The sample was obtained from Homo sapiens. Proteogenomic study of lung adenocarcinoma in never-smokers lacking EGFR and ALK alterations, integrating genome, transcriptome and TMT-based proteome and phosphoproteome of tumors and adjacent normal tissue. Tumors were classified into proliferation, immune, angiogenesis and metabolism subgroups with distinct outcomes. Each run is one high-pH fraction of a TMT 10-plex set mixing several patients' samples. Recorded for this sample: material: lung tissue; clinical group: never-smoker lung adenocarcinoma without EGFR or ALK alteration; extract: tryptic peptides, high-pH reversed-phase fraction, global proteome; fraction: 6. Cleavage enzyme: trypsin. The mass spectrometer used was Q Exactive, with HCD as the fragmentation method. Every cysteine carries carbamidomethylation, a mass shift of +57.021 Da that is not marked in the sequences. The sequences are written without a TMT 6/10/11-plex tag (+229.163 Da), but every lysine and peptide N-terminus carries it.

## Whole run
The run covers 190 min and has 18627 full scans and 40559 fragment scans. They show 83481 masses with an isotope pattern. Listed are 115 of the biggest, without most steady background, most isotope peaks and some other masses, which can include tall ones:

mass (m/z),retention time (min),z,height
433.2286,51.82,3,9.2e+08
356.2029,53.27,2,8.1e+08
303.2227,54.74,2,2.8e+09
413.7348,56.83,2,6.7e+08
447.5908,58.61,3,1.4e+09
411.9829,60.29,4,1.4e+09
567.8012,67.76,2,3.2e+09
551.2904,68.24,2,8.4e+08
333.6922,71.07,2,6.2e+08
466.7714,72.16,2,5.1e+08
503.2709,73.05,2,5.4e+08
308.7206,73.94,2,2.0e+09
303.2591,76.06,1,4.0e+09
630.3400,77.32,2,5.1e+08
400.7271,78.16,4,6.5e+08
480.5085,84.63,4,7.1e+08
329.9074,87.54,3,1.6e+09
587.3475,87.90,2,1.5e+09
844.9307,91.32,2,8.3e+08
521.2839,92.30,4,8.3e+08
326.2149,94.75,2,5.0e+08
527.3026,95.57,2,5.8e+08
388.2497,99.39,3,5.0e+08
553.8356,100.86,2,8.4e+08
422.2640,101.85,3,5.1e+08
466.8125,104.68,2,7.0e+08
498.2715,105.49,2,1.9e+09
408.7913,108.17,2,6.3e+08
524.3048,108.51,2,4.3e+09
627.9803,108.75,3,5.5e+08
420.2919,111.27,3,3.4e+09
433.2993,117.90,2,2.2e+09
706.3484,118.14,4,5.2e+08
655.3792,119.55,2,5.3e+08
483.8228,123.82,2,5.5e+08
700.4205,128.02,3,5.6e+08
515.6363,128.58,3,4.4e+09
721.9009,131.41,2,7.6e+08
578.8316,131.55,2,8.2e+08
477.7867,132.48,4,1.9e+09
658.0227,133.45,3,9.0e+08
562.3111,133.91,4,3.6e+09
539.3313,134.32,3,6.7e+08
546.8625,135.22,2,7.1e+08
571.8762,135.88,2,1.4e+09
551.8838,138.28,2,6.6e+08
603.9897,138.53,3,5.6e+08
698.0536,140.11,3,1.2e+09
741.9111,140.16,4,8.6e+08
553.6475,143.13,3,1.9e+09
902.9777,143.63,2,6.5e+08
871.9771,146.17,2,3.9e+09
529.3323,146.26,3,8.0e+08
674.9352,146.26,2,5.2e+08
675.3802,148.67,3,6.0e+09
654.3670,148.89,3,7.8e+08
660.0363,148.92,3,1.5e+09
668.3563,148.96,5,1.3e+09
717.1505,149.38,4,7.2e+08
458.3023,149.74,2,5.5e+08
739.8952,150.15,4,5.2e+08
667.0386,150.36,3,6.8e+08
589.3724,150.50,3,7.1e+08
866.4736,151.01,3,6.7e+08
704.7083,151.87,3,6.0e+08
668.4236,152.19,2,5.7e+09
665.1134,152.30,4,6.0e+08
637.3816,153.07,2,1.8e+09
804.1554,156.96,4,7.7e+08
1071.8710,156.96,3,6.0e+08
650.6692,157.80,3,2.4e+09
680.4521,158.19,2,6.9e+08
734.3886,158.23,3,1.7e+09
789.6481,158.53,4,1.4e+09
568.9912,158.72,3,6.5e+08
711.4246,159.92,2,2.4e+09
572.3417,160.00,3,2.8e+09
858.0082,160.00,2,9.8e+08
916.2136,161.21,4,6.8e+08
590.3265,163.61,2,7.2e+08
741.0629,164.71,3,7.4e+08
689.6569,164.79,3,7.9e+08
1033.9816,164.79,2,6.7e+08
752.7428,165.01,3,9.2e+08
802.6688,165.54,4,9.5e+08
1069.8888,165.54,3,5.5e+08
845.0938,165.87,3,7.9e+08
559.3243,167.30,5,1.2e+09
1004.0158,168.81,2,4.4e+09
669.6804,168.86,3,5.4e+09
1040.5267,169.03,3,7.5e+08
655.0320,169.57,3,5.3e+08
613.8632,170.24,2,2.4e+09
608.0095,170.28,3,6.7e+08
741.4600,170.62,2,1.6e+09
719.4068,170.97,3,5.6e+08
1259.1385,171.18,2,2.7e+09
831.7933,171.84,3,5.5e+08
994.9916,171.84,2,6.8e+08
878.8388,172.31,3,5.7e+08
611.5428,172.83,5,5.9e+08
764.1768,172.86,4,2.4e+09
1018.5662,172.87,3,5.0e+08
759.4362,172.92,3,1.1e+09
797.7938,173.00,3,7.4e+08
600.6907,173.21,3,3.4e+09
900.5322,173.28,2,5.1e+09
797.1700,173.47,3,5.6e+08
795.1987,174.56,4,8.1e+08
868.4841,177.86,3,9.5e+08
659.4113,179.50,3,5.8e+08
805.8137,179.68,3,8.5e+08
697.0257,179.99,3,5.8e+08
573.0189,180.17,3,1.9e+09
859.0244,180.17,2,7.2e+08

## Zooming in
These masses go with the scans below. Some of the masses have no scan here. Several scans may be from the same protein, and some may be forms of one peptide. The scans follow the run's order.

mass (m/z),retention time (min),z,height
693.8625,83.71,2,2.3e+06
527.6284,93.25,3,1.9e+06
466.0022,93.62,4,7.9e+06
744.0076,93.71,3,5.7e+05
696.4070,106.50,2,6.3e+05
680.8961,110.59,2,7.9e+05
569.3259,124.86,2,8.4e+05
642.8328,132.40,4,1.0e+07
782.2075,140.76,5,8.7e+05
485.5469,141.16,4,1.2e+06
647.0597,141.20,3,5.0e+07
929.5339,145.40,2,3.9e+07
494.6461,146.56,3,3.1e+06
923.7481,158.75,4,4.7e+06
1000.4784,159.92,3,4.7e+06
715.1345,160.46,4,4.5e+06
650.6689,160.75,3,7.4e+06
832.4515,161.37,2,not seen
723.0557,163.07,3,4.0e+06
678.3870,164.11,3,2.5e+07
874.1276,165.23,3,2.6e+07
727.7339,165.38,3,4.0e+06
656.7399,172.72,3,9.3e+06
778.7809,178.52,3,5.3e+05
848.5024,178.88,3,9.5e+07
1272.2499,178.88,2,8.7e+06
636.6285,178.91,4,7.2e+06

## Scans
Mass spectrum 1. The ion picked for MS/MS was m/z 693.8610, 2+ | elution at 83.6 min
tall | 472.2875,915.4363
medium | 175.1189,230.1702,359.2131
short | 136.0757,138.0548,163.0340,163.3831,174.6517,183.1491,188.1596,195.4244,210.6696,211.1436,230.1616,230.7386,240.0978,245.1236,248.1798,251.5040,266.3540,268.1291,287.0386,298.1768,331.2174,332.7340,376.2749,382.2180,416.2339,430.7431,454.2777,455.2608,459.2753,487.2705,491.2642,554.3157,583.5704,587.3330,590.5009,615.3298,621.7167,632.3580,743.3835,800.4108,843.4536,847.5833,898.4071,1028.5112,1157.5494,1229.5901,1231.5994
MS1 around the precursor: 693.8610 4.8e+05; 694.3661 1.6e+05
Proposed peptide: EGAQQGDPLSR - 0.99
Protein: N-acetyl-D-glucosamine kinase (NAGK, Q9UJ70)
Explained peaks: 175.1189 [y1], 472.2875 [y4], 1028.5112 [y10], 359.2131 [b1], 416.2339 [b2], 487.2705 [b3], 615.3298 [b4], 743.3835 [b5], 800.4108 [b6], 915.4363 [b7], 245.1236 [y2-NH3], 454.2777 [y4-H2O], 455.2608 [y4-NH3], 898.4071 [b7-NH3], 331.2174 [a1], 459.2753 [a3], 587.3330 [a4], 183.1491 [internal PL-CO], 211.1436 [internal PL], 298.1768 [internal PLS], 230.1702 [tag ion]

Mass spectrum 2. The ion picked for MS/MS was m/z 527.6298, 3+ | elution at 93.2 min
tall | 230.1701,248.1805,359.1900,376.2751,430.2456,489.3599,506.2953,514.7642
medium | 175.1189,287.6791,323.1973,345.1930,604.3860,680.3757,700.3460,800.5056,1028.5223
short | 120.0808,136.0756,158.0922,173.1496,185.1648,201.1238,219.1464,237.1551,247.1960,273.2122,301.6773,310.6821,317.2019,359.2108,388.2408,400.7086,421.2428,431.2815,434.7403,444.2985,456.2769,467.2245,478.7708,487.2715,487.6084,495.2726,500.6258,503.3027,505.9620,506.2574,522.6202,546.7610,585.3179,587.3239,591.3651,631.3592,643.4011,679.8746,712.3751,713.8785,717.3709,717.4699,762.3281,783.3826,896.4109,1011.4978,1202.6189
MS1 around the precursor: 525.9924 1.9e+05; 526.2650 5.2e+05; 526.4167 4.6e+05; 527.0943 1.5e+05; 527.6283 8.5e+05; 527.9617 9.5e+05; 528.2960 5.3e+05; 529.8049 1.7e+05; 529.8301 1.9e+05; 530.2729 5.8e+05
Proposed peptide: SREDM(ox)IDIK - 0.99
Protein: Ras-related protein Rab-6A (RAB6A, P20340)
Explained peaks: 376.2751 [y1], 489.3599 [y2], 604.3860 [y3], 717.4699 [y4], 317.2019 [b1], 237.1551 [b2 2+], 301.6773 [b3 2+], 717.3709 [b4], 359.1900 [b4 2+], 546.7610 [b7 2+], 800.5056 [y5-CH4SO], 456.2769 [b2-NH3], 585.3179 [b3-NH3], 700.3460 [b4-NH3], 1028.5223 [b7-CH4SO], 506.2953 [parent-CH4SO 3+], 230.1701 [tag ion]

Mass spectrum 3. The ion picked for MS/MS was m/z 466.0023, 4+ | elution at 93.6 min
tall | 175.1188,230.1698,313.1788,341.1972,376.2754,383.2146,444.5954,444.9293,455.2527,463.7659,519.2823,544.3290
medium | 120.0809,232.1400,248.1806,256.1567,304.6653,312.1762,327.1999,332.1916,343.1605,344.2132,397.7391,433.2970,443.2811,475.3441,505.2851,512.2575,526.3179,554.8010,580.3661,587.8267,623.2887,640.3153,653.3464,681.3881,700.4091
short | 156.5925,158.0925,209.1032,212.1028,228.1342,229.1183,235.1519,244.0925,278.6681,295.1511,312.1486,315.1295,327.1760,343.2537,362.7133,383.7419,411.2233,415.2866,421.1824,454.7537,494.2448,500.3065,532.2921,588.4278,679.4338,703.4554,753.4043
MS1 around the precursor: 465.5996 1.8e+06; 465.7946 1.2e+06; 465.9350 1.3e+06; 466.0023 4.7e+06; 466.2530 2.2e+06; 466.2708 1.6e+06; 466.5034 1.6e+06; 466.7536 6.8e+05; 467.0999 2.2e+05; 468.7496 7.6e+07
Proposed peptide: NVTHIDQALQEAHR - 0.99
Protein: 2-methoxy-6-polyprenyl-1,4-benzoquinol methylase, mitochondrial (COQ5, Q5HYK3)
Explained peaks: 175.1188 [y1], 312.1762 [y2], 156.5925 [y2 2+], 383.2146 [y3], 512.2575 [y4], 640.3153 [y5], 753.4043 [y6], 344.2132 [b1], 443.2811 [b2], 544.3290 [b3], 681.3881 [b4], 341.1972 [b4 2+], 397.7391 [b5 2+], 455.2527 [b6 2+], 519.2823 [b7 2+], 554.8010 [b8 2+], 158.0925 [y1-NH3], 295.1511 [y2-NH3], 494.2448 [y4-H2O], 623.2887 [y5-NH3], 312.1486 [y5-NH3 2+], 526.3179 [b3-H2O], 332.1916 [b4-H2O 2+], 415.2866 [a2], 209.1032 [internal AH], 229.1183 [internal ID], 244.0925 [internal DQ], 315.1295 [internal DQA], 230.1698 [tag ion]

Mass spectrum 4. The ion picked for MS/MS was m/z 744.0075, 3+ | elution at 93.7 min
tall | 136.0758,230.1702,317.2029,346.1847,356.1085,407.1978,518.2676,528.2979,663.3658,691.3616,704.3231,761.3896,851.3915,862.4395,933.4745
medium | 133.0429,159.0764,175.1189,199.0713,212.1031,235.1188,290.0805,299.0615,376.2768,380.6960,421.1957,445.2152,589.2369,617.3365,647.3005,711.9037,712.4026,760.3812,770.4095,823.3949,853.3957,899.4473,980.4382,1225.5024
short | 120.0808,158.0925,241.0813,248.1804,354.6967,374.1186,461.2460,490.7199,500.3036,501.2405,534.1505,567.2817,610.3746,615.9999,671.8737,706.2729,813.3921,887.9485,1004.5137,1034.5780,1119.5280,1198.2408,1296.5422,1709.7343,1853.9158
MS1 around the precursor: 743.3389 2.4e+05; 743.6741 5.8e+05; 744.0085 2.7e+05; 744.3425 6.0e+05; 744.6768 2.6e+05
Proposed peptide: SPNYCEEDAATGSVGTQGR via the M+2 peak - 0.99
Protein: Protein Wnt-7b (WNT7B, P56706)
Explained peaks: 175.1189 [y1], 461.2460 [y4], 518.2676 [y5], 617.3365 [y6], 761.3896 [y8], 862.4395 [y9], 933.4745 [y10], 1004.5137 [y11], 317.2029 [b1], 528.2979 [b3], 691.3616 [b4], 851.3915 [b5], 980.4382 [b6], 158.0925 [y1-NH3], 501.2405 [y5-NH3], 500.3036 [a3], 663.3658 [a4], 823.3949 [a5], 159.0764 [internal TG], 212.1031 [internal PN], 290.0805 [internal CE], 356.1085 [internal EED-H2O], 374.1186 [internal EED], 534.1505 [internal CEED], 133.0429 [immonium C(cam)], 136.0758 [immonium Y], 230.1702 [tag ion]

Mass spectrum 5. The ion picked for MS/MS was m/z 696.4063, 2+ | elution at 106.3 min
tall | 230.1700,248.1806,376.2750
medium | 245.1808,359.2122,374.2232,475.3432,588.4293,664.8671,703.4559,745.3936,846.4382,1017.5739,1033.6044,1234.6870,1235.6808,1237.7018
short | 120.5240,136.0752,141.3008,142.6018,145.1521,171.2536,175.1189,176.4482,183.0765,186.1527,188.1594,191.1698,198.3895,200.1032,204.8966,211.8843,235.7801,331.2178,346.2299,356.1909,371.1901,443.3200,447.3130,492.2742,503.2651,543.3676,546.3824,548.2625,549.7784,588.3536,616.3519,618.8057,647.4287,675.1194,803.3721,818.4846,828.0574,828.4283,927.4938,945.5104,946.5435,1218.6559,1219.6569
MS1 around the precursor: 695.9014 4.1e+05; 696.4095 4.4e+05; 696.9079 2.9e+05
Proposed peptide: ESGLETVAK - 0.90
Protein: Glucose-6-phosphate exchanger SLC37A2 (SLC37A2, Q8TED4)
Explained peaks: 376.2750 [y1], 447.3130 [y2], 546.3824 [y3], 647.4287 [y4], 1033.6044 [y8], 359.2122 [b1], 503.2651 [b3], 616.3519 [b4], 745.3936 [b5], 846.4382 [b6], 945.5104 [b7], 828.4283 [b6-H2O], 927.4938 [b7-H2O], 331.2178 [a1], 588.3536 [a4], 230.1700 [tag ion]

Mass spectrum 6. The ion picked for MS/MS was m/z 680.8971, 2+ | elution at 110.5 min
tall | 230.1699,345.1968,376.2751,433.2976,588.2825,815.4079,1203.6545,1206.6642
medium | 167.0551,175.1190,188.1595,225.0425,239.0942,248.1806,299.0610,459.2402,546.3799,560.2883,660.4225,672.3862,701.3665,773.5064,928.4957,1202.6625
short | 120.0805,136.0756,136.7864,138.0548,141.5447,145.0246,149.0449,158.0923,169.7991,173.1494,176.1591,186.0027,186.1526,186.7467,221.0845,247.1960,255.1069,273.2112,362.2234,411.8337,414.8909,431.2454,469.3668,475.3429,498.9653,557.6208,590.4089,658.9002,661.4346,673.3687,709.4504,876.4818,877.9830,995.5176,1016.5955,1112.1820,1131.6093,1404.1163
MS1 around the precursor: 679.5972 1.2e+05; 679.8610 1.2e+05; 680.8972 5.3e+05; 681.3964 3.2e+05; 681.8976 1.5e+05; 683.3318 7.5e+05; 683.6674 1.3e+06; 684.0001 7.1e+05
Proposed peptide: DNEINIGK - 0.99
Protein: Very large A-kinase anchor protein (CRYBG3, Q68DQ2)
Explained peaks: 376.2751 [y1], 433.2976 [y2], 546.3799 [y3], 660.4225 [y4], 773.5064 [y5], 1016.5955 [y7], 345.1968 [b1], 459.2402 [b2], 588.2825 [b3], 701.3665 [b4], 815.4079 [b5], 928.4957 [b6], 431.2454 [a2], 560.2883 [a3], 673.3687 [a4], 672.3862 [parent-NH3 2+], 230.1699 [tag ion]

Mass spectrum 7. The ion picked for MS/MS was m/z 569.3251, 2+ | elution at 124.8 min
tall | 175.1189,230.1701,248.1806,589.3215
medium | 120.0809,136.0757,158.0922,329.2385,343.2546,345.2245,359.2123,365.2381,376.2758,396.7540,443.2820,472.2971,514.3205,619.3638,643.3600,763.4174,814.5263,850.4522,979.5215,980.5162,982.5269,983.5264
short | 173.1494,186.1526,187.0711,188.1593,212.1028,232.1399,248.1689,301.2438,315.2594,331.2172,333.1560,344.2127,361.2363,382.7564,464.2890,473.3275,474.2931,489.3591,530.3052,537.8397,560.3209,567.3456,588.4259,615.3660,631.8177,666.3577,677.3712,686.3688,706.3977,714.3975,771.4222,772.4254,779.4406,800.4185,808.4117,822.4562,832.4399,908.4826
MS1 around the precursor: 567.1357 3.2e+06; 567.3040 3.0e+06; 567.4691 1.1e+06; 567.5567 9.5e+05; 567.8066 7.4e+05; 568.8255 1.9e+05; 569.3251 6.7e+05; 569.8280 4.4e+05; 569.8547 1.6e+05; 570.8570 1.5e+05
Proposed peptide: EIFSGSLR - 0.99
Protein: Very large A-kinase anchor protein (CRYBG3, Q68DQ2)
Explained peaks: 175.1189 [y1], 666.3577 [y6], 779.4406 [y7], 359.2123 [b1], 472.2971 [b2], 619.3638 [b3], 706.3977 [b4], 763.4174 [b5], 850.4522 [b6], 158.0922 [y1-NH3], 832.4399 [b6-H2O], 331.2172 [a1], 822.4562 [a6], 560.3209 [parent-H2O 2+], 120.0809 [immonium F], 230.1701 [tag ion]

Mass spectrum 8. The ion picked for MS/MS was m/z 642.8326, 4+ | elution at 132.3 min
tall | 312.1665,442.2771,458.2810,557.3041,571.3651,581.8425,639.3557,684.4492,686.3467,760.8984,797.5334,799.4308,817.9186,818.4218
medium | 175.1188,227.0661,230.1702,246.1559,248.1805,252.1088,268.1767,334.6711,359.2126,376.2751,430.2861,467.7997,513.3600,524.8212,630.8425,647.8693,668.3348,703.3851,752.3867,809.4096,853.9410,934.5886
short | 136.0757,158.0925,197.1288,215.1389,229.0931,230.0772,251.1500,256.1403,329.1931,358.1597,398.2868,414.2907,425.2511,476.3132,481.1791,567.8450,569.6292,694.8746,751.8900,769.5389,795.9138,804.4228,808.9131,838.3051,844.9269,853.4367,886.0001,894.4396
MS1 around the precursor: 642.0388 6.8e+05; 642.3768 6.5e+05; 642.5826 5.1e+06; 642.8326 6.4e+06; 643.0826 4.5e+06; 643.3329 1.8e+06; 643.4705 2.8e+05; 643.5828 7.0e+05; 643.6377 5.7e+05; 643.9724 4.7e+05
Proposed peptide: EVLLLHNNDQDNALEDLM(ox)AR - 0.90
Protein: Ubiquitin-associated protein 1 (UBAP1, Q9NZ09)
Explained peaks: 175.1188 [y1], 246.1559 [y2], 359.2126 [b1], 458.2810 [b2], 571.3651 [b3], 684.4492 [b4], 797.5334 [b5], 934.5886 [b6], 467.7997 [b6 2+], 524.8212 [b7 2+], 581.8425 [b8 2+], 639.3557 [b9 2+], 703.3851 [b10 2+], 760.8984 [b11 2+], 817.9186 [b12 2+], 853.4367 [b13 2+], 158.0925 [y1-NH3], 329.1931 [y3-CH4SO], 442.2771 [y4-CH4SO], 557.3041 [y5-CH4SO], 686.3467 [y6-CH4SO], 799.4308 [y7-CH4SO], 630.8425 [b9-NH3 2+], 694.8746 [b10-NH3 2+], 751.8900 [b11-H2O 2+], 752.3867 [b11-NH3 2+], 808.9131 [b12-H2O 2+], 809.4096 [b12-NH3 2+], 844.9269 [b13-NH3 2+], 430.2861 [a2], 769.5389 [a5], 229.0931 [internal NN], 230.0772 [internal ND], 251.1500 [internal LH], 252.1088 [internal HN], 358.1597 [internal LED], 481.1791 [internal HNND], 230.1702 [tag ion], 818.4218 [b12 2+ iso1], 853.9410 [b13 2+ iso1]

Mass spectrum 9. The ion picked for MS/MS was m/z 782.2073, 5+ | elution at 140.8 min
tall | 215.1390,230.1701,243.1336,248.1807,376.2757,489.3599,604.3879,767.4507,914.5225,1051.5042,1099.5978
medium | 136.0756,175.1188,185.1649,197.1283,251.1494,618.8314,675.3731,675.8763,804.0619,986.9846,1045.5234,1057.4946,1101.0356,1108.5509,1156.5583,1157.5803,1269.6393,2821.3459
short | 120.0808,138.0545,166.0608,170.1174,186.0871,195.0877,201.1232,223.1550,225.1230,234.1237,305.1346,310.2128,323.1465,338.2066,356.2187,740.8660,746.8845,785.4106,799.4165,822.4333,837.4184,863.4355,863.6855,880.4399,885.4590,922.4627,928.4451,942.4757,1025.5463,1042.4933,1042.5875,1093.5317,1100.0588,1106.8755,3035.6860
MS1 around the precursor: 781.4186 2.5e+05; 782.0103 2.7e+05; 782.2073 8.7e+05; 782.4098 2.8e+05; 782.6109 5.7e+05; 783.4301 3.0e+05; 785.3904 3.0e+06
Proposed peptide: EILVEESN(deam)VQRVDSPVTVCGDIHGQFYDLK via the M+1 peak - 0.50 or EILVEESNVQRVDSPVTVCGDIHGQFYDLK via the M+2 peak - 0.25 or EILVEESNVQ(deam)RVDSPVTVCGDIHGQFYDLK via the M+1 peak - 0.10
The extra dalton could be deamidation or an isotope peak.
Protein: Serine/threonine-protein phosphatase 4 catalytic subunit (PPP4C, P60510)
Explained peaks, taking the likeliest candidate: 376.2757 [y1], 489.3599 [y2], 604.3879 [y3], 767.4507 [y4], 914.5225 [y5], 1042.5875 [y6], 1099.5978 [y7], 618.8314 [y8 2+], 675.3731 [y9 2+], 1025.5463 [y6-NH3], 323.1465 [internal HGQ], 120.0808 [immonium F], 136.0756 [immonium Y], 230.1701 [tag ion], 675.8763 [y9 2+ iso1]

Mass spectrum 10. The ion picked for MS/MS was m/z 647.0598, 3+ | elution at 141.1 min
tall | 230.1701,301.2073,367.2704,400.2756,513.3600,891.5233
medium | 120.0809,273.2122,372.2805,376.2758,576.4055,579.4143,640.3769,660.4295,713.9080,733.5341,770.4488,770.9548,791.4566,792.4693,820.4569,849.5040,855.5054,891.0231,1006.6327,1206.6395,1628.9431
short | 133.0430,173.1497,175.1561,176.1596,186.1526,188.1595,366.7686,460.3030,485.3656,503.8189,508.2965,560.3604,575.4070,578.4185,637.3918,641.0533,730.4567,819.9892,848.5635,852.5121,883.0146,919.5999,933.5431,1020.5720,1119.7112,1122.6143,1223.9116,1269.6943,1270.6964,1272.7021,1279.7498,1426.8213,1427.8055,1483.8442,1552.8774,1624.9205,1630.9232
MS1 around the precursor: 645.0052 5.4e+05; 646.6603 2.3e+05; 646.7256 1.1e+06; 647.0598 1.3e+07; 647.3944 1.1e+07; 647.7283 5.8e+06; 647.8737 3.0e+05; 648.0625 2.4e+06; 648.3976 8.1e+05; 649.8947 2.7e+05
Proposed peptide: AVIFCLSADKK - 0.99
Protein: Destrin (DSTN, P60981)
Explained peaks: 376.2758 [y1], 733.5341 [y2], 367.2704 [y2 2+], 848.5635 [y3], 919.5999 [y4], 460.3030 [y4 2+], 1006.6327 [y5], 503.8189 [y5 2+], 1119.7112 [y6], 560.3604 [y6 2+], 1279.7498 [y7], 640.3769 [y7 2+], 1426.8213 [y8], 713.9080 [y8 2+], 770.4488 [y9 2+], 819.9892 [y10 2+], 301.2073 [b1], 400.2756 [b2], 513.3600 [b3], 660.4295 [b4], 820.4569 [b5], 933.5431 [b6], 1020.5720 [b7], 1206.6395 [b9], 273.2122 [a1], 372.2805 [a2], 485.3656 [a3], 792.4693 [a5], 641.0533 [parent-H2O 3+], 120.0809 [immonium F], 133.0430 [immonium C(cam)], 230.1701 [tag ion], 770.9548 [y9 2+ iso1]

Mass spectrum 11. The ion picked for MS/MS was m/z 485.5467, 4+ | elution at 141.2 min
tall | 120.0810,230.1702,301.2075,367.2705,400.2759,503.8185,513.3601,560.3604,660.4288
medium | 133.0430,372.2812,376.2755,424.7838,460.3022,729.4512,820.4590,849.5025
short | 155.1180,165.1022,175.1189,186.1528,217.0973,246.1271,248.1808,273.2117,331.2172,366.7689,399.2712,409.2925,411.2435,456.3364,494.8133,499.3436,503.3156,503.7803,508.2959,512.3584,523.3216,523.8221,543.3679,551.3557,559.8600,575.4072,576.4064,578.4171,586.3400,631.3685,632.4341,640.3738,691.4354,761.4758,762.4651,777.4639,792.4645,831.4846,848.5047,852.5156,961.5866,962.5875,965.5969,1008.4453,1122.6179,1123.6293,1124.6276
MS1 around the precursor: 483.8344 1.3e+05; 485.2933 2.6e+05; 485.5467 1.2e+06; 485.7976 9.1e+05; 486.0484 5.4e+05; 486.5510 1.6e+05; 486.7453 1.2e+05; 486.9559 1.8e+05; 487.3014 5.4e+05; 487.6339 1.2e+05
The same neutral mass as scan 10, at another charge and at about the same time. Shared peaks include scan 10's b4, b5, y1, y2 2+, y4 2+, y5 2+, y6 2+ and y7 2+.
Proposed peptide: AVIFCLSADKK - 0.99
Protein: Destrin (DSTN, P60981)
Explained peaks: 376.2755 [y1], 367.2705 [y2 2+], 424.7838 [y3 2+], 460.3022 [y4 2+], 503.8185 [y5 2+], 560.3604 [y6 2+], 640.3738 [y7 2+], 301.2075 [b1], 400.2759 [b2], 513.3601 [b3], 660.4288 [b4], 820.4590 [b5], 494.8133 [y5-H2O 2+], 551.3557 [y6-H2O 2+], 631.3685 [y7-H2O 2+], 273.2117 [a1], 372.2812 [a2], 632.4341 [a4], 792.4645 [a5], 120.0810 [immonium F], 133.0430 [immonium C(cam)], 230.1702 [tag ion]

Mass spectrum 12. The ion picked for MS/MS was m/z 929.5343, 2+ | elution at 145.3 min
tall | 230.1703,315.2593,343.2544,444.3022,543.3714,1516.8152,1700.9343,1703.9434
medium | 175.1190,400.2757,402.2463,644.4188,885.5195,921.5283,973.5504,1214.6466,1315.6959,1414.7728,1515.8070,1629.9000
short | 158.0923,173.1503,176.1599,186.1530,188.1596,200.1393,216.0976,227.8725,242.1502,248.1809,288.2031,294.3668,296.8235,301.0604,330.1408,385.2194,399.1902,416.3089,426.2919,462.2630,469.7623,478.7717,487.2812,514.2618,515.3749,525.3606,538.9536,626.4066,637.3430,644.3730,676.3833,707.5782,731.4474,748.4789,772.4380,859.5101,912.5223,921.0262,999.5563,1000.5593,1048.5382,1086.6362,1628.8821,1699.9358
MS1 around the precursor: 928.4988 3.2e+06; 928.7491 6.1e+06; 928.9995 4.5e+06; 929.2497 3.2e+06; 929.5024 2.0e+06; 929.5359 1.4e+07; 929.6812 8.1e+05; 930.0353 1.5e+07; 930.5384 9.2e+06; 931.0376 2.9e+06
Proposed peptide: LTVTSQNLQLENLR - 0.99
Protein: HLA class II histocompatibility antigen gamma chain (CD74, P04233)
Explained peaks: 175.1190 [y1], 288.2031 [y2], 402.2463 [y3], 644.3730 [y5], 772.4380 [y6], 885.5195 [y7], 999.5563 [y8], 1214.6466 [y10], 1315.6959 [y11], 1414.7728 [y12], 1515.8070 [y13], 343.2544 [b1], 444.3022 [b2], 543.3714 [b3], 644.4188 [b4], 731.4474 [b5], 859.5101 [b6], 973.5504 [b7], 1086.6362 [b8], 158.0923 [y1-NH3], 385.2194 [y3-NH3], 514.2618 [y4-NH3], 426.2919 [b2-H2O], 525.3606 [b3-H2O], 626.4066 [b4-H2O], 315.2593 [a1], 416.3089 [a2], 515.3749 [a3], 921.0262 [parent-NH3 2+], 216.0976 [internal SQ], 242.1502 [internal LQ], 330.1408 [internal SQN], 230.1703 [tag ion], 1516.8152 [y13 iso1]

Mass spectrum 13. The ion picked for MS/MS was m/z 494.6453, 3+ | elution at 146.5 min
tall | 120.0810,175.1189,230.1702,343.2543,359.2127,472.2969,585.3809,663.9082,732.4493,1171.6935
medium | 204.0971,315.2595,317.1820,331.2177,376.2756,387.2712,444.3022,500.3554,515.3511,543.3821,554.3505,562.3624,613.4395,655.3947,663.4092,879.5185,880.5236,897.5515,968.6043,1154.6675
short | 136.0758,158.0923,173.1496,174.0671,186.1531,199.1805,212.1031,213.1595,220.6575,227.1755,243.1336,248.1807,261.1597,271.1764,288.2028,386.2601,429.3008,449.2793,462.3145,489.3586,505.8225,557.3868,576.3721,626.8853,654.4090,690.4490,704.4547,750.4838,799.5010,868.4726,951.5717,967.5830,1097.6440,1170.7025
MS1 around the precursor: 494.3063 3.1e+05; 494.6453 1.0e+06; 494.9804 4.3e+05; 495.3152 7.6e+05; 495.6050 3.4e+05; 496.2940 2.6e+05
Proposed peptide: ELIRGPIWLR - 0.90
Protein: Large ribosomal subunit protein mL51 (MRPL51, Q4U2R6)
Explained peaks: 175.1189 [y1], 288.2028 [y2], 897.5515 [y7], 449.2793 [y7 2+], 505.8225 [y8 2+], 562.3624 [y9 2+], 359.2127 [b1], 472.2969 [b2], 585.3809 [b3], 654.4090 [b9 2+], 158.0923 [y1-NH3], 271.1764 [y2-NH3], 880.5236 [y7-NH3], 331.2177 [a1], 444.3022 [a2], 557.3868 [a3], 230.1702 [tag ion]

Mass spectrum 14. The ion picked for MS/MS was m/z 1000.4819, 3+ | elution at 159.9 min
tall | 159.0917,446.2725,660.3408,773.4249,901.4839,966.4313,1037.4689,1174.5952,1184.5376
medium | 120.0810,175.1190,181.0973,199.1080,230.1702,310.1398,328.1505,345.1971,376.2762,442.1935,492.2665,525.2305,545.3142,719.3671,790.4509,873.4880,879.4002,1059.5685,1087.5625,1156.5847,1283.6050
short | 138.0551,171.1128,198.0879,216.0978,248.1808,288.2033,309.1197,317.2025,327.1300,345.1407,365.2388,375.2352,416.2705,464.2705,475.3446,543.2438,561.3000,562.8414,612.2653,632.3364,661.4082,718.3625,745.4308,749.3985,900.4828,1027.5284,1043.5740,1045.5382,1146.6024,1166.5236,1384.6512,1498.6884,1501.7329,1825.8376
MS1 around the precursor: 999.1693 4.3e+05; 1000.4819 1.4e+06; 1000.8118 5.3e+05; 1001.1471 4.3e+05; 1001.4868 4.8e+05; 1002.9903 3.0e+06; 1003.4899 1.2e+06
Proposed peptide: SVEDLQWSPTENTVFASCSADASIR - 0.99
Protein: Glutamate-rich WD repeat-containing protein 1 (GRWD1, Q9BQ67)
Explained peaks: 175.1190 [y1], 288.2033 [y2], 375.2352 [y3], 446.2725 [y4], 561.3000 [y5], 632.3364 [y6], 719.3671 [y7], 879.4002 [y8], 966.4313 [y9], 1037.4689 [y10], 1184.5376 [y11], 1283.6050 [y12], 1384.6512 [y13], 1498.6884 [y14], 1825.8376 [y17], 317.2025 [b1], 416.2705 [b2], 545.3142 [b3], 660.3408 [b4], 773.4249 [b5], 901.4839 [b6], 1087.5625 [b7], 1174.5952 [b8], 1501.7329 [b11], 1166.5236 [y11-H2O], 1156.5847 [b8-H2O], 745.4308 [a5], 873.4880 [a6], 1059.5685 [a7], 1146.6024 [a8], 171.1128 [internal PT-CO], 181.0973 [internal PT-H2O], 198.0879 [internal NT-H2O], 199.1080 [internal PT], 216.0978 [internal NT], 310.1398 [internal PTE-H2O], 327.1300 [internal TEN-H2O], 328.1505 [internal PTE], 345.1407 [internal TEN], 442.1935 [internal PTEN], 543.2438 [internal PTENT], 120.0810 [immonium F], 159.0917 [immonium W], 230.1702 [tag ion]

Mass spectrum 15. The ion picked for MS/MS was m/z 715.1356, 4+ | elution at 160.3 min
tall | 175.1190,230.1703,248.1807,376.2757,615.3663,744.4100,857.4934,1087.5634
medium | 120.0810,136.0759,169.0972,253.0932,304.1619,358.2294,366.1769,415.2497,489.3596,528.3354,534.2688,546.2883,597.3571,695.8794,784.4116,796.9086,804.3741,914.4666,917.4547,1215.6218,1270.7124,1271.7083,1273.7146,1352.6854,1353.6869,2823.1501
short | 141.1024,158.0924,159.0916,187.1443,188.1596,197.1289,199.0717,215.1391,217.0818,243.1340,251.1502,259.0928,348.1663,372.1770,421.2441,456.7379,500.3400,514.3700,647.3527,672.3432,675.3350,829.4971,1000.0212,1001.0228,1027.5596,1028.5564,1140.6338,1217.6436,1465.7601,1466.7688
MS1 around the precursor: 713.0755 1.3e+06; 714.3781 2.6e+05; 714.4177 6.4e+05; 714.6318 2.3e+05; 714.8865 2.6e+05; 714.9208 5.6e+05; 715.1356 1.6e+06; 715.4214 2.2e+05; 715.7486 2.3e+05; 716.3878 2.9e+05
Proposed peptide: QGLSELPAIHDLHQGILEELEER via the M+2 peak - 0.99
Protein: FYVE, RhoGEF and PH domain-containing protein 5 (FGD5, Q6ZNL6)
Explained peaks: 175.1190 [y1], 304.1619 [y2], 546.2883 [y4], 675.3350 [y5], 804.3741 [y6], 917.4547 [y7], 1087.5634 [y9], 1215.6218 [y10], 1352.6854 [y11], 1465.7601 [y12], 1000.0212 [y17 2+], 358.2294 [b1], 415.2497 [b2], 528.3354 [b3], 615.3663 [b4], 744.4100 [b5], 857.4934 [b6], 695.8794 [b11 2+], 158.0924 [y1-NH3], 597.3571 [b4-H2O], 500.3400 [a3], 829.4971 [a6], 141.1024 [internal PA-CO], 169.0972 [internal PA], 199.0717 [internal SE-H2O], 215.1391 [internal EL-CO], 217.0818 [internal SE], 243.1340 [internal EL], 251.1502 [internal IH], 253.0932 [internal HD], 259.0928 [internal EE], 366.1769 [internal IHD], 372.1770 [internal LEE], 534.2688 [internal PAIHD], 647.3527 [internal PAIHDL], 230.1703 [tag ion], 1353.6869 [y11 iso1], 1466.7688 [y12 iso1]

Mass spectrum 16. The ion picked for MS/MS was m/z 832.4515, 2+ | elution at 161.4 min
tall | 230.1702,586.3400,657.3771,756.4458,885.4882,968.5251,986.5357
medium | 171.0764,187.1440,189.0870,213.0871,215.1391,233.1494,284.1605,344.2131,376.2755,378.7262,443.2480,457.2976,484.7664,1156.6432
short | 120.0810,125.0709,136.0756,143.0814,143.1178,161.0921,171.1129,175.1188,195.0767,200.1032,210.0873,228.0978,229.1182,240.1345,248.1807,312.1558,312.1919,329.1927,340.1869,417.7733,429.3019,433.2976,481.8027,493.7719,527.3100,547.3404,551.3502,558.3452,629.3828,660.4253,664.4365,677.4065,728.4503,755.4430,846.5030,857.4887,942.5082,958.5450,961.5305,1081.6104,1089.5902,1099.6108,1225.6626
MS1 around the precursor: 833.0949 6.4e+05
Proposed peptide: NLEAVETLGSTSTI - 0.99
Protein: Sodium/potassium-transporting ATPase subunit alpha-1 (ATP1A1, P05023) (or a close relative)
Explained peaks: 233.1494 [y2], 344.2131 [b1], 457.2976 [b2], 586.3400 [b3], 657.3771 [b4], 756.4458 [b5], 885.4882 [b6], 986.5357 [b7], 1099.6108 [b8], 1156.6432 [b9], 215.1391 [y2-H2O], 968.5251 [b7-H2O], 1081.6104 [b8-H2O], 1225.6626 [b10-H2O], 429.3019 [a2], 558.3452 [a3], 629.3828 [a4], 728.4503 [a5], 857.4887 [a6], 958.5450 [a7], 143.1178 [internal AV-CO], 161.0921 [internal ST-CO], 171.0764 [internal ST-H2O], 171.1129 [internal AV], 189.0870 [internal ST], 229.1182 [internal VE], 443.2480 [internal VETL], 230.1702 [tag ion]

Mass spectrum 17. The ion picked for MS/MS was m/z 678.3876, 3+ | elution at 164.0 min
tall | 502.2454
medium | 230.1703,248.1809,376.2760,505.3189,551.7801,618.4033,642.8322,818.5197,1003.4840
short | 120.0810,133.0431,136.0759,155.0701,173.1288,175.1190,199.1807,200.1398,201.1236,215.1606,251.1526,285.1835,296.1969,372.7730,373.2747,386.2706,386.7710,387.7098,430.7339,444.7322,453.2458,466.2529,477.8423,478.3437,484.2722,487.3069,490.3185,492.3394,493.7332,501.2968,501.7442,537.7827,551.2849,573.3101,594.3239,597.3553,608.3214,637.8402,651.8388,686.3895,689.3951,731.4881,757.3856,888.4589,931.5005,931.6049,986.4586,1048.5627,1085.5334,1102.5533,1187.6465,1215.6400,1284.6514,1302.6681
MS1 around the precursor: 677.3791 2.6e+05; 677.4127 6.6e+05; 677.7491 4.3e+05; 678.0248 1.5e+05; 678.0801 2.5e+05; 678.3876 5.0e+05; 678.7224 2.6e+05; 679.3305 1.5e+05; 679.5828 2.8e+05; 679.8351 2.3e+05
Proposed peptide: RDICNDVLSLLEK - 0.99
Protein: 14-3-3 protein zeta/delta (YWHAZ, P63104)
Explained peaks: 376.2760 [y1], 505.3189 [y2], 618.4033 [y3], 731.4881 [y4], 818.5197 [y5], 931.6049 [y6], 386.2706 [b1], 501.2968 [b2], 251.1526 [b2 2+], 387.7098 [b4 2+], 888.4589 [b5], 444.7322 [b5 2+], 1003.4840 [b6], 502.2454 [b6 2+], 1102.5533 [b7], 551.7801 [b7 2+], 1215.6400 [b8], 608.3214 [b8 2+], 1302.6681 [b9], 651.8388 [b9 2+], 487.3069 [y2-H2O], 484.2722 [b2-NH3], 597.3553 [b3-NH3], 757.3856 [b4-NH3], 986.4586 [b6-NH3], 493.7332 [b6-NH3 2+], 1085.5334 [b7-NH3], 1284.6514 [b9-H2O], 642.8322 [b9-H2O 2+], 1187.6465 [a8], 173.1288 [internal LS-CO], 201.1236 [internal LS], 133.0431 [immonium C(cam)], 230.1703 [tag ion]

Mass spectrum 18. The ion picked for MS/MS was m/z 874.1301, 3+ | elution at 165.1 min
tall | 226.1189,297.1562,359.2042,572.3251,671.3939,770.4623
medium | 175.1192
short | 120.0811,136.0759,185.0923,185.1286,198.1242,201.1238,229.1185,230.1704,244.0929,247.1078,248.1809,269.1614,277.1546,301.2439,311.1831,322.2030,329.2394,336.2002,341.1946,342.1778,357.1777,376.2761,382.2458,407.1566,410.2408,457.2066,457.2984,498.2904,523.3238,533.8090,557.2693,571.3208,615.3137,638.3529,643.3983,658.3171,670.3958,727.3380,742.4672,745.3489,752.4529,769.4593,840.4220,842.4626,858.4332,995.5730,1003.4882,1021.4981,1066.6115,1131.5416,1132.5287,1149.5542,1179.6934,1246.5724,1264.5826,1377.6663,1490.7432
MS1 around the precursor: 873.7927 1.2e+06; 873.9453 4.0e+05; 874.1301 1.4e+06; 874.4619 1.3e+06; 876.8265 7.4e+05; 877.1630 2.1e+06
Proposed peptide: VQDVVPQALLDQYLSM(ox)TDPSR - 0.90
Protein: Serine/threonine-protein phosphatase 4 regulatory subunit 1 (PPP4R1, Q8TF05)
Explained peaks: 175.1192 [y1], 359.2042 [y3], 329.2394 [b1], 457.2984 [b2], 572.3251 [b3], 671.3939 [b4], 770.4623 [b5], 995.5730 [b7], 1066.6115 [b8], 1179.6934 [b9], 341.1946 [y3-H2O], 342.1778 [y3-NH3], 457.2066 [y4-NH3], 557.2693 [y5-H2O], 658.3171 [y6-CH4SO], 745.3489 [y7-CH4SO], 858.4332 [y8-CH4SO], 1021.4981 [y9-CH4SO], 1149.5542 [y10-CH4SO], 1264.5826 [y11-CH4SO], 1377.6663 [y12-CH4SO], 1490.7432 [y13-CH4SO], 752.4529 [b5-H2O], 301.2439 [a1], 643.3983 [a4], 742.4672 [a5], 185.0923 [internal PS], 185.1286 [internal AL], 198.1242 [internal PQ-CO], 201.1238 [internal LS], 226.1189 [internal PQ], 229.1185 [internal LD], 244.0929 [internal QD], 277.1546 [internal YL], 297.1562 [internal PQA], 357.1777 [internal LDQ], 407.1566 [internal DQY], 410.2408 [internal PQAL], 523.3238 [internal PQALL], 638.3529 [internal PQALLD], 136.0759 [immonium Y], 230.1704 [tag ion]

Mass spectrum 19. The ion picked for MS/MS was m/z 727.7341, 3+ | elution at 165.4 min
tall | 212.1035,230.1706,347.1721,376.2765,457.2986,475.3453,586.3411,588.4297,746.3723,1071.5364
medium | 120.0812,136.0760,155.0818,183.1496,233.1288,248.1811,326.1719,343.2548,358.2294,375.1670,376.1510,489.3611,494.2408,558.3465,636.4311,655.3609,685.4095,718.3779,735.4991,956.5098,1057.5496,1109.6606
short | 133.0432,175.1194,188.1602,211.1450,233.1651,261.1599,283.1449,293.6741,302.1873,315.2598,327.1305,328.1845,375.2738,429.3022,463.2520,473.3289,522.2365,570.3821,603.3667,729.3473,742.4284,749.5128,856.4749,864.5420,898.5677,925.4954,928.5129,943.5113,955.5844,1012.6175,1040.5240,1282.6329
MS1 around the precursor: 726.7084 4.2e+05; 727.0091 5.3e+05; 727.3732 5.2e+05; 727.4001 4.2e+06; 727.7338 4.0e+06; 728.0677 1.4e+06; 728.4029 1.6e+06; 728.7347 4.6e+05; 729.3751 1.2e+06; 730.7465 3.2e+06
Proposed peptide: QVLDGNSNPYDIFLK - 0.99
Protein: Discoidin domain-containing receptor 2 (DDR2, Q16832)
Explained peaks: 376.2765 [y1], 489.3611 [y2], 636.4311 [y3], 749.5128 [y4], 864.5420 [y5], 358.2294 [b1], 457.2986 [b2], 570.3821 [b3], 685.4095 [b4], 742.4284 [b5], 856.4749 [b6], 943.5113 [b7], 1057.5496 [b8], 925.4954 [b7-H2O], 1040.5240 [b8-NH3], 429.3022 [a2], 328.1845 [internal VLD], 375.1670 [internal NPY], 376.1510 [internal PYD], 120.0812 [immonium F], 136.0760 [immonium Y], 230.1706 [tag ion]
Likely also present: LNECPLDPGGYFIVK [z=3] - 475.3453 [y2], 586.3411 [b3], 588.4297 [y3], 735.4991 [y4], 746.3723 [b4], 898.5677 [y5], 955.5844 [y6], 956.5098 [b6], 1071.5364 [b7], 1109.6606 [y8], 1282.6329 [b10]

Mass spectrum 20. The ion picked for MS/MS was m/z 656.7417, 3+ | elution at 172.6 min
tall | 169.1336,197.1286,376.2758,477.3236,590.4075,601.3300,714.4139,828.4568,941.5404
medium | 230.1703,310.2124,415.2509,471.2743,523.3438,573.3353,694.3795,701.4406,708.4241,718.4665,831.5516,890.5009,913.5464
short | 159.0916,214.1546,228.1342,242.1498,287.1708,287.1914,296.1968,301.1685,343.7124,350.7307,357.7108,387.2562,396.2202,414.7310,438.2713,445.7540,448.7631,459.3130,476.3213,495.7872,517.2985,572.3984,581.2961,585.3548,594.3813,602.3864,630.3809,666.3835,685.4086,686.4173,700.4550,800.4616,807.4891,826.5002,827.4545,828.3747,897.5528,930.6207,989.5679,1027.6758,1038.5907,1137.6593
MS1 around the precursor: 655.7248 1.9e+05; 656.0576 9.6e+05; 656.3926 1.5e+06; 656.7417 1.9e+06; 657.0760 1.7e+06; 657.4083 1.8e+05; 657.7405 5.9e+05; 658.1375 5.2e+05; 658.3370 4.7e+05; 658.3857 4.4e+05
Proposed peptide: GQWINLPVLQLTK - 0.99
Protein: Aladin (AAAS, Q9NRG9)
Explained peaks: 376.2758 [y1], 477.3236 [y2], 590.4075 [y3], 718.4665 [y4], 831.5516 [y5], 930.6207 [y6], 1027.6758 [y7], 287.1914 [b1], 415.2509 [b2], 601.3300 [b3], 714.4139 [b4], 828.4568 [b5], 941.5404 [b6], 1038.5907 [b7], 1137.6593 [b8], 459.3130 [y2-H2O], 572.3984 [y3-H2O], 700.4550 [y4-H2O], 701.4406 [y4-NH3], 350.7307 [y4-H2O 2+], 387.2562 [a2], 573.3353 [a3], 686.4173 [a4], 800.4616 [a5], 913.5464 [a6], 169.1336 [internal PV-CO], 197.1286 [internal PV], 214.1546 [internal LQ-CO], 228.1342 [internal IN], 242.1498 [internal LQ], 310.2124 [internal LPV], 438.2713 [internal INLP], 159.0916 [immonium W], 230.1703 [tag ion]
Likely also present: M(ox)FGIPVVVAVNAFK [z=3] - 523.3438 [y2], 581.2961 [b3], 594.3813 [y3], 694.3795 [b4], 708.4241 [y4], 807.4891 [y5], 890.5009 [b6], 989.5679 [b7]

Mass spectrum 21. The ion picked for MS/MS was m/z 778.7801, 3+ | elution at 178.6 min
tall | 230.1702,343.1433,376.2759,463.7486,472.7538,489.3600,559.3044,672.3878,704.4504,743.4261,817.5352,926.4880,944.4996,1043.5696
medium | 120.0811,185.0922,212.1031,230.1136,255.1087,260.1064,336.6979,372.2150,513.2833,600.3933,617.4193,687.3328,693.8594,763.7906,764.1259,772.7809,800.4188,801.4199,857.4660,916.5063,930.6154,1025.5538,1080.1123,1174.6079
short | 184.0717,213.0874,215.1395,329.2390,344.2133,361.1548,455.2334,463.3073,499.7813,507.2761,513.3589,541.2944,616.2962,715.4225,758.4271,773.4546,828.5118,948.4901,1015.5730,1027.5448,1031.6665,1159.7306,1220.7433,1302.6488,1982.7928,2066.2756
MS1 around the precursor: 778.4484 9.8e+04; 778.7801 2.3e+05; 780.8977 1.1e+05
Proposed peptide: NSQLANSVMQTLLSQLK via the M+1 peak - 0.99
Protein: Fanconi anemia group I protein (FANCI, Q9NVI1)
Explained peaks: 376.2759 [y1], 489.3600 [y2], 617.4193 [y3], 704.4504 [y4], 817.5352 [y5], 930.6154 [y6], 1031.6665 [y7], 1159.7306 [y8], 344.2133 [b1], 559.3044 [b3], 672.3878 [b4], 743.4261 [b5], 857.4660 [b6], 944.4996 [b7], 1043.5696 [b8], 1174.6079 [b9], 600.3933 [y3-NH3], 541.2944 [b3-H2O], 926.4880 [b7-H2O], 1025.5538 [b8-H2O], 916.5063 [a7], 1015.5730 [a8], 212.1031 [internal QT-H2O], 215.1395 [internal TL], 230.1136 [internal QT], 260.1064 [internal MQ], 343.1433 [internal MQT-H2O], 361.1548 [internal MQT], 230.1702 [tag ion]

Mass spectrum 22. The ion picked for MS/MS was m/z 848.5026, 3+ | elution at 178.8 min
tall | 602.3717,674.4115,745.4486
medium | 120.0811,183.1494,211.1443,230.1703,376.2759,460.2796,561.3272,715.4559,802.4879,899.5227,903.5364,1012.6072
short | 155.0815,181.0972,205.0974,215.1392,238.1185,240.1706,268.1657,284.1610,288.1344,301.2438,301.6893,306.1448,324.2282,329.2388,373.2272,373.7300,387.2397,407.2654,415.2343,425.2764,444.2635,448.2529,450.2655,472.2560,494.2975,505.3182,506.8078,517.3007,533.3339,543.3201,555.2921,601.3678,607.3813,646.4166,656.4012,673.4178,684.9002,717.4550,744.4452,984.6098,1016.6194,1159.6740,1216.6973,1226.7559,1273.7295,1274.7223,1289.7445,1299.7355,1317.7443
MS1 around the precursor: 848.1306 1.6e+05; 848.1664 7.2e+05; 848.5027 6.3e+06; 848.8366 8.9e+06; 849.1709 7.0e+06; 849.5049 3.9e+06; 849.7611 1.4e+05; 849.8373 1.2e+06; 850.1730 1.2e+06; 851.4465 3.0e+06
Proposed peptide: VMTIAPGLFGTPLLTSLPEK - 0.99
Protein: 3-hydroxyacyl-CoA dehydrogenase type-2 (HSD17B10, Q99714)
Explained peaks: 376.2759 [y1], 505.3182 [y2], 602.3717 [y3], 301.6893 [y3 2+], 715.4559 [y4], 802.4879 [y5], 903.5364 [y6], 1016.6194 [y7], 1226.7559 [y9], 329.2388 [b1], 460.2796 [b2], 561.3272 [b3], 674.4115 [b4], 745.4486 [b5], 899.5227 [b7], 1012.6072 [b8], 1159.6740 [b9], 1216.6973 [b10], 1317.7443 [b11], 543.3201 [b3-H2O], 656.4012 [b4-H2O], 1299.7355 [b11-H2O], 301.2438 [a1], 533.3339 [a3], 646.4166 [a4], 717.4550 [a5], 984.6098 [a8], 1289.7445 [a11], 155.0815 [internal PG], 183.1494 [internal PL-CO], 205.0974 [internal FG], 211.1443 [internal PL], 215.1392 [internal TI], 268.1657 [internal PGL], 288.1344 [internal FGT-H2O], 306.1448 [internal FGT], 324.2282 [internal PLL], 415.2343 [internal PGLF], 425.2764 [internal TPLL], 472.2560 [internal PGLFG], 120.0811 [immonium F], 230.1703 [tag ion]

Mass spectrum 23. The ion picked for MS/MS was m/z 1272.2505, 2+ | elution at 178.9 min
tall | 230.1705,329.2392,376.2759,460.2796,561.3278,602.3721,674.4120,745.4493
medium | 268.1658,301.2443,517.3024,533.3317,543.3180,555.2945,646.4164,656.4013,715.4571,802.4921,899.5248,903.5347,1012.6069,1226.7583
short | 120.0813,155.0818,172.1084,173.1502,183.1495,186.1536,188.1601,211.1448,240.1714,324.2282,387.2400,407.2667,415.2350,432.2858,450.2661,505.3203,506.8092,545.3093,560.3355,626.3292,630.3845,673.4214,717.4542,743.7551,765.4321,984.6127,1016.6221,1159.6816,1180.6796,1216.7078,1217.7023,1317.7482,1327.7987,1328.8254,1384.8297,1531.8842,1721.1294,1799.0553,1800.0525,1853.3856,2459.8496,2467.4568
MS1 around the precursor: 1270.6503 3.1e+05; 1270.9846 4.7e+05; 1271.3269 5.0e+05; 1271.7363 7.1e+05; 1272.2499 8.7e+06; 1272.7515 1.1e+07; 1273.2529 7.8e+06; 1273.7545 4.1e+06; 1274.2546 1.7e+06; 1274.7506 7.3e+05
The same neutral mass as scan 22, in a different charge state and at about the same time. The peaks in common include scan 22's y1, y2, y3, y4, y5, y6, y7 and y9.
Proposed peptide: VMTIAPGLFGTPLLTSLPEK - 0.99
Protein: 3-hydroxyacyl-CoA dehydrogenase type-2 (HSD17B10, Q99714)
Explained peaks: 376.2759 [y1], 505.3203 [y2], 602.3721 [y3], 715.4571 [y4], 802.4921 [y5], 903.5347 [y6], 1016.6221 [y7], 1226.7583 [y9], 1327.7987 [y10], 1384.8297 [y11], 1531.8842 [y12], 1799.0553 [y15], 329.2392 [b1], 460.2796 [b2], 561.3278 [b3], 674.4120 [b4], 745.4493 [b5], 899.5248 [b7], 1012.6069 [b8], 1159.6816 [b9], 1216.7078 [b10], 1317.7482 [b11], 543.3180 [b3-H2O], 656.4013 [b4-H2O], 301.2443 [a1], 432.2858 [a2], 533.3317 [a3], 646.4164 [a4], 717.4542 [a5], 984.6127 [a8], 155.0818 [internal PG], 183.1495 [internal PL-CO], 211.1448 [internal PL], 268.1658 [internal PGL], 324.2282 [internal PLL], 415.2350 [internal PGLF], 120.0813 [immonium F], 230.1705 [tag ion], 1217.7023 [b10 iso1], 1800.0525 [y15 iso1]

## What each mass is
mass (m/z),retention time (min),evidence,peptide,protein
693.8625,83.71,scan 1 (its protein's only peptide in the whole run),EGAQQGDPLSR,NAGK (rests on one peptide)
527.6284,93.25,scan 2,SREDM(ox)IDIK,RAB6A
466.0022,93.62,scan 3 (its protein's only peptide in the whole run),NVTHIDQALQEAHR,COQ5 (rests on one peptide)
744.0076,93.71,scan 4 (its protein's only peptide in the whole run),SPNYCEEDAATGSVGTQGR via the M+2 peak,WNT7B (rests on one peptide)
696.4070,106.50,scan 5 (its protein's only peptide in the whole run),ESGLETVAK,SLC37A2 (rests on one peptide)
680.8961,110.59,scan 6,DNEINIGK,CRYBG3
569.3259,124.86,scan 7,EIFSGSLR,CRYBG3
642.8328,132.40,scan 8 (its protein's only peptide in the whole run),EVLLLHNNDQDNALEDLM(ox)AR,UBAP1 (rests on one peptide)
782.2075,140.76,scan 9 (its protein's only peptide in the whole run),EILVEESN(deam)VQRVDSPVTVCGDIHGQFYDLK via the M+1 peak (uncertain),PPP4C (rests on one peptide)
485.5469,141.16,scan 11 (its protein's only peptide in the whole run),AVIFCLSADKK,DSTN (rests on one peptide)
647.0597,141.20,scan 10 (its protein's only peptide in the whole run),AVIFCLSADKK,DSTN (rests on one peptide)
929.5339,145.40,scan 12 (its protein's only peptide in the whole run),LTVTSQNLQLENLR,CD74 (rests on one peptide)
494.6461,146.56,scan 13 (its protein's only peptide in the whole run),ELIRGPIWLR,MRPL51 (rests on one peptide)
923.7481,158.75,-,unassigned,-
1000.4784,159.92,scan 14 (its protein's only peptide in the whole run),SVEDLQWSPTENTVFASCSADASIR,GRWD1 (rests on one peptide)
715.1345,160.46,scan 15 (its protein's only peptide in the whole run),QGLSELPAIHDLHQGILEELEER via the M+2 peak,FGD5 (rests on one peptide)
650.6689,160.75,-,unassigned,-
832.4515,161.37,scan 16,NLEAVETLGSTSTI,ATP1A1 (or a close relative)
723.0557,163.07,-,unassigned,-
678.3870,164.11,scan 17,RDICNDVLSLLEK,YWHAZ
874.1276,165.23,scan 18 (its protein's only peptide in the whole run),VQDVVPQALLDQYLSM(ox)TDPSR,PPP4R1 (rests on one peptide)
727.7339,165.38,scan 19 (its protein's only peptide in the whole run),QVLDGNSNPYDIFLK,DDR2 (rests on one peptide)
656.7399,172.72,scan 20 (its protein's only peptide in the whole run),GQWINLPVLQLTK,AAAS (rests on one peptide)
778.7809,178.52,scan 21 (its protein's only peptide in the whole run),NSQLANSVMQTLLSQLK via the M+1 peak,FANCI (rests on one peptide)
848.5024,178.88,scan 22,VMTIAPGLFGTPLLTSLPEK,HSD17B10
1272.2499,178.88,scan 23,VMTIAPGLFGTPLLTSLPEK,HSD17B10
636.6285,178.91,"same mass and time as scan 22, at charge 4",VMTIAPGLFGTPLLTSLPEK,HSD17B10

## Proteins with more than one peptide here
- Scans 6 and 7: 2 peptides of Very large A-kinase anchor protein (CRYBG3, Q68DQ2). These scans cover residues 172-179 and 1529-1536 of its 2970 residues.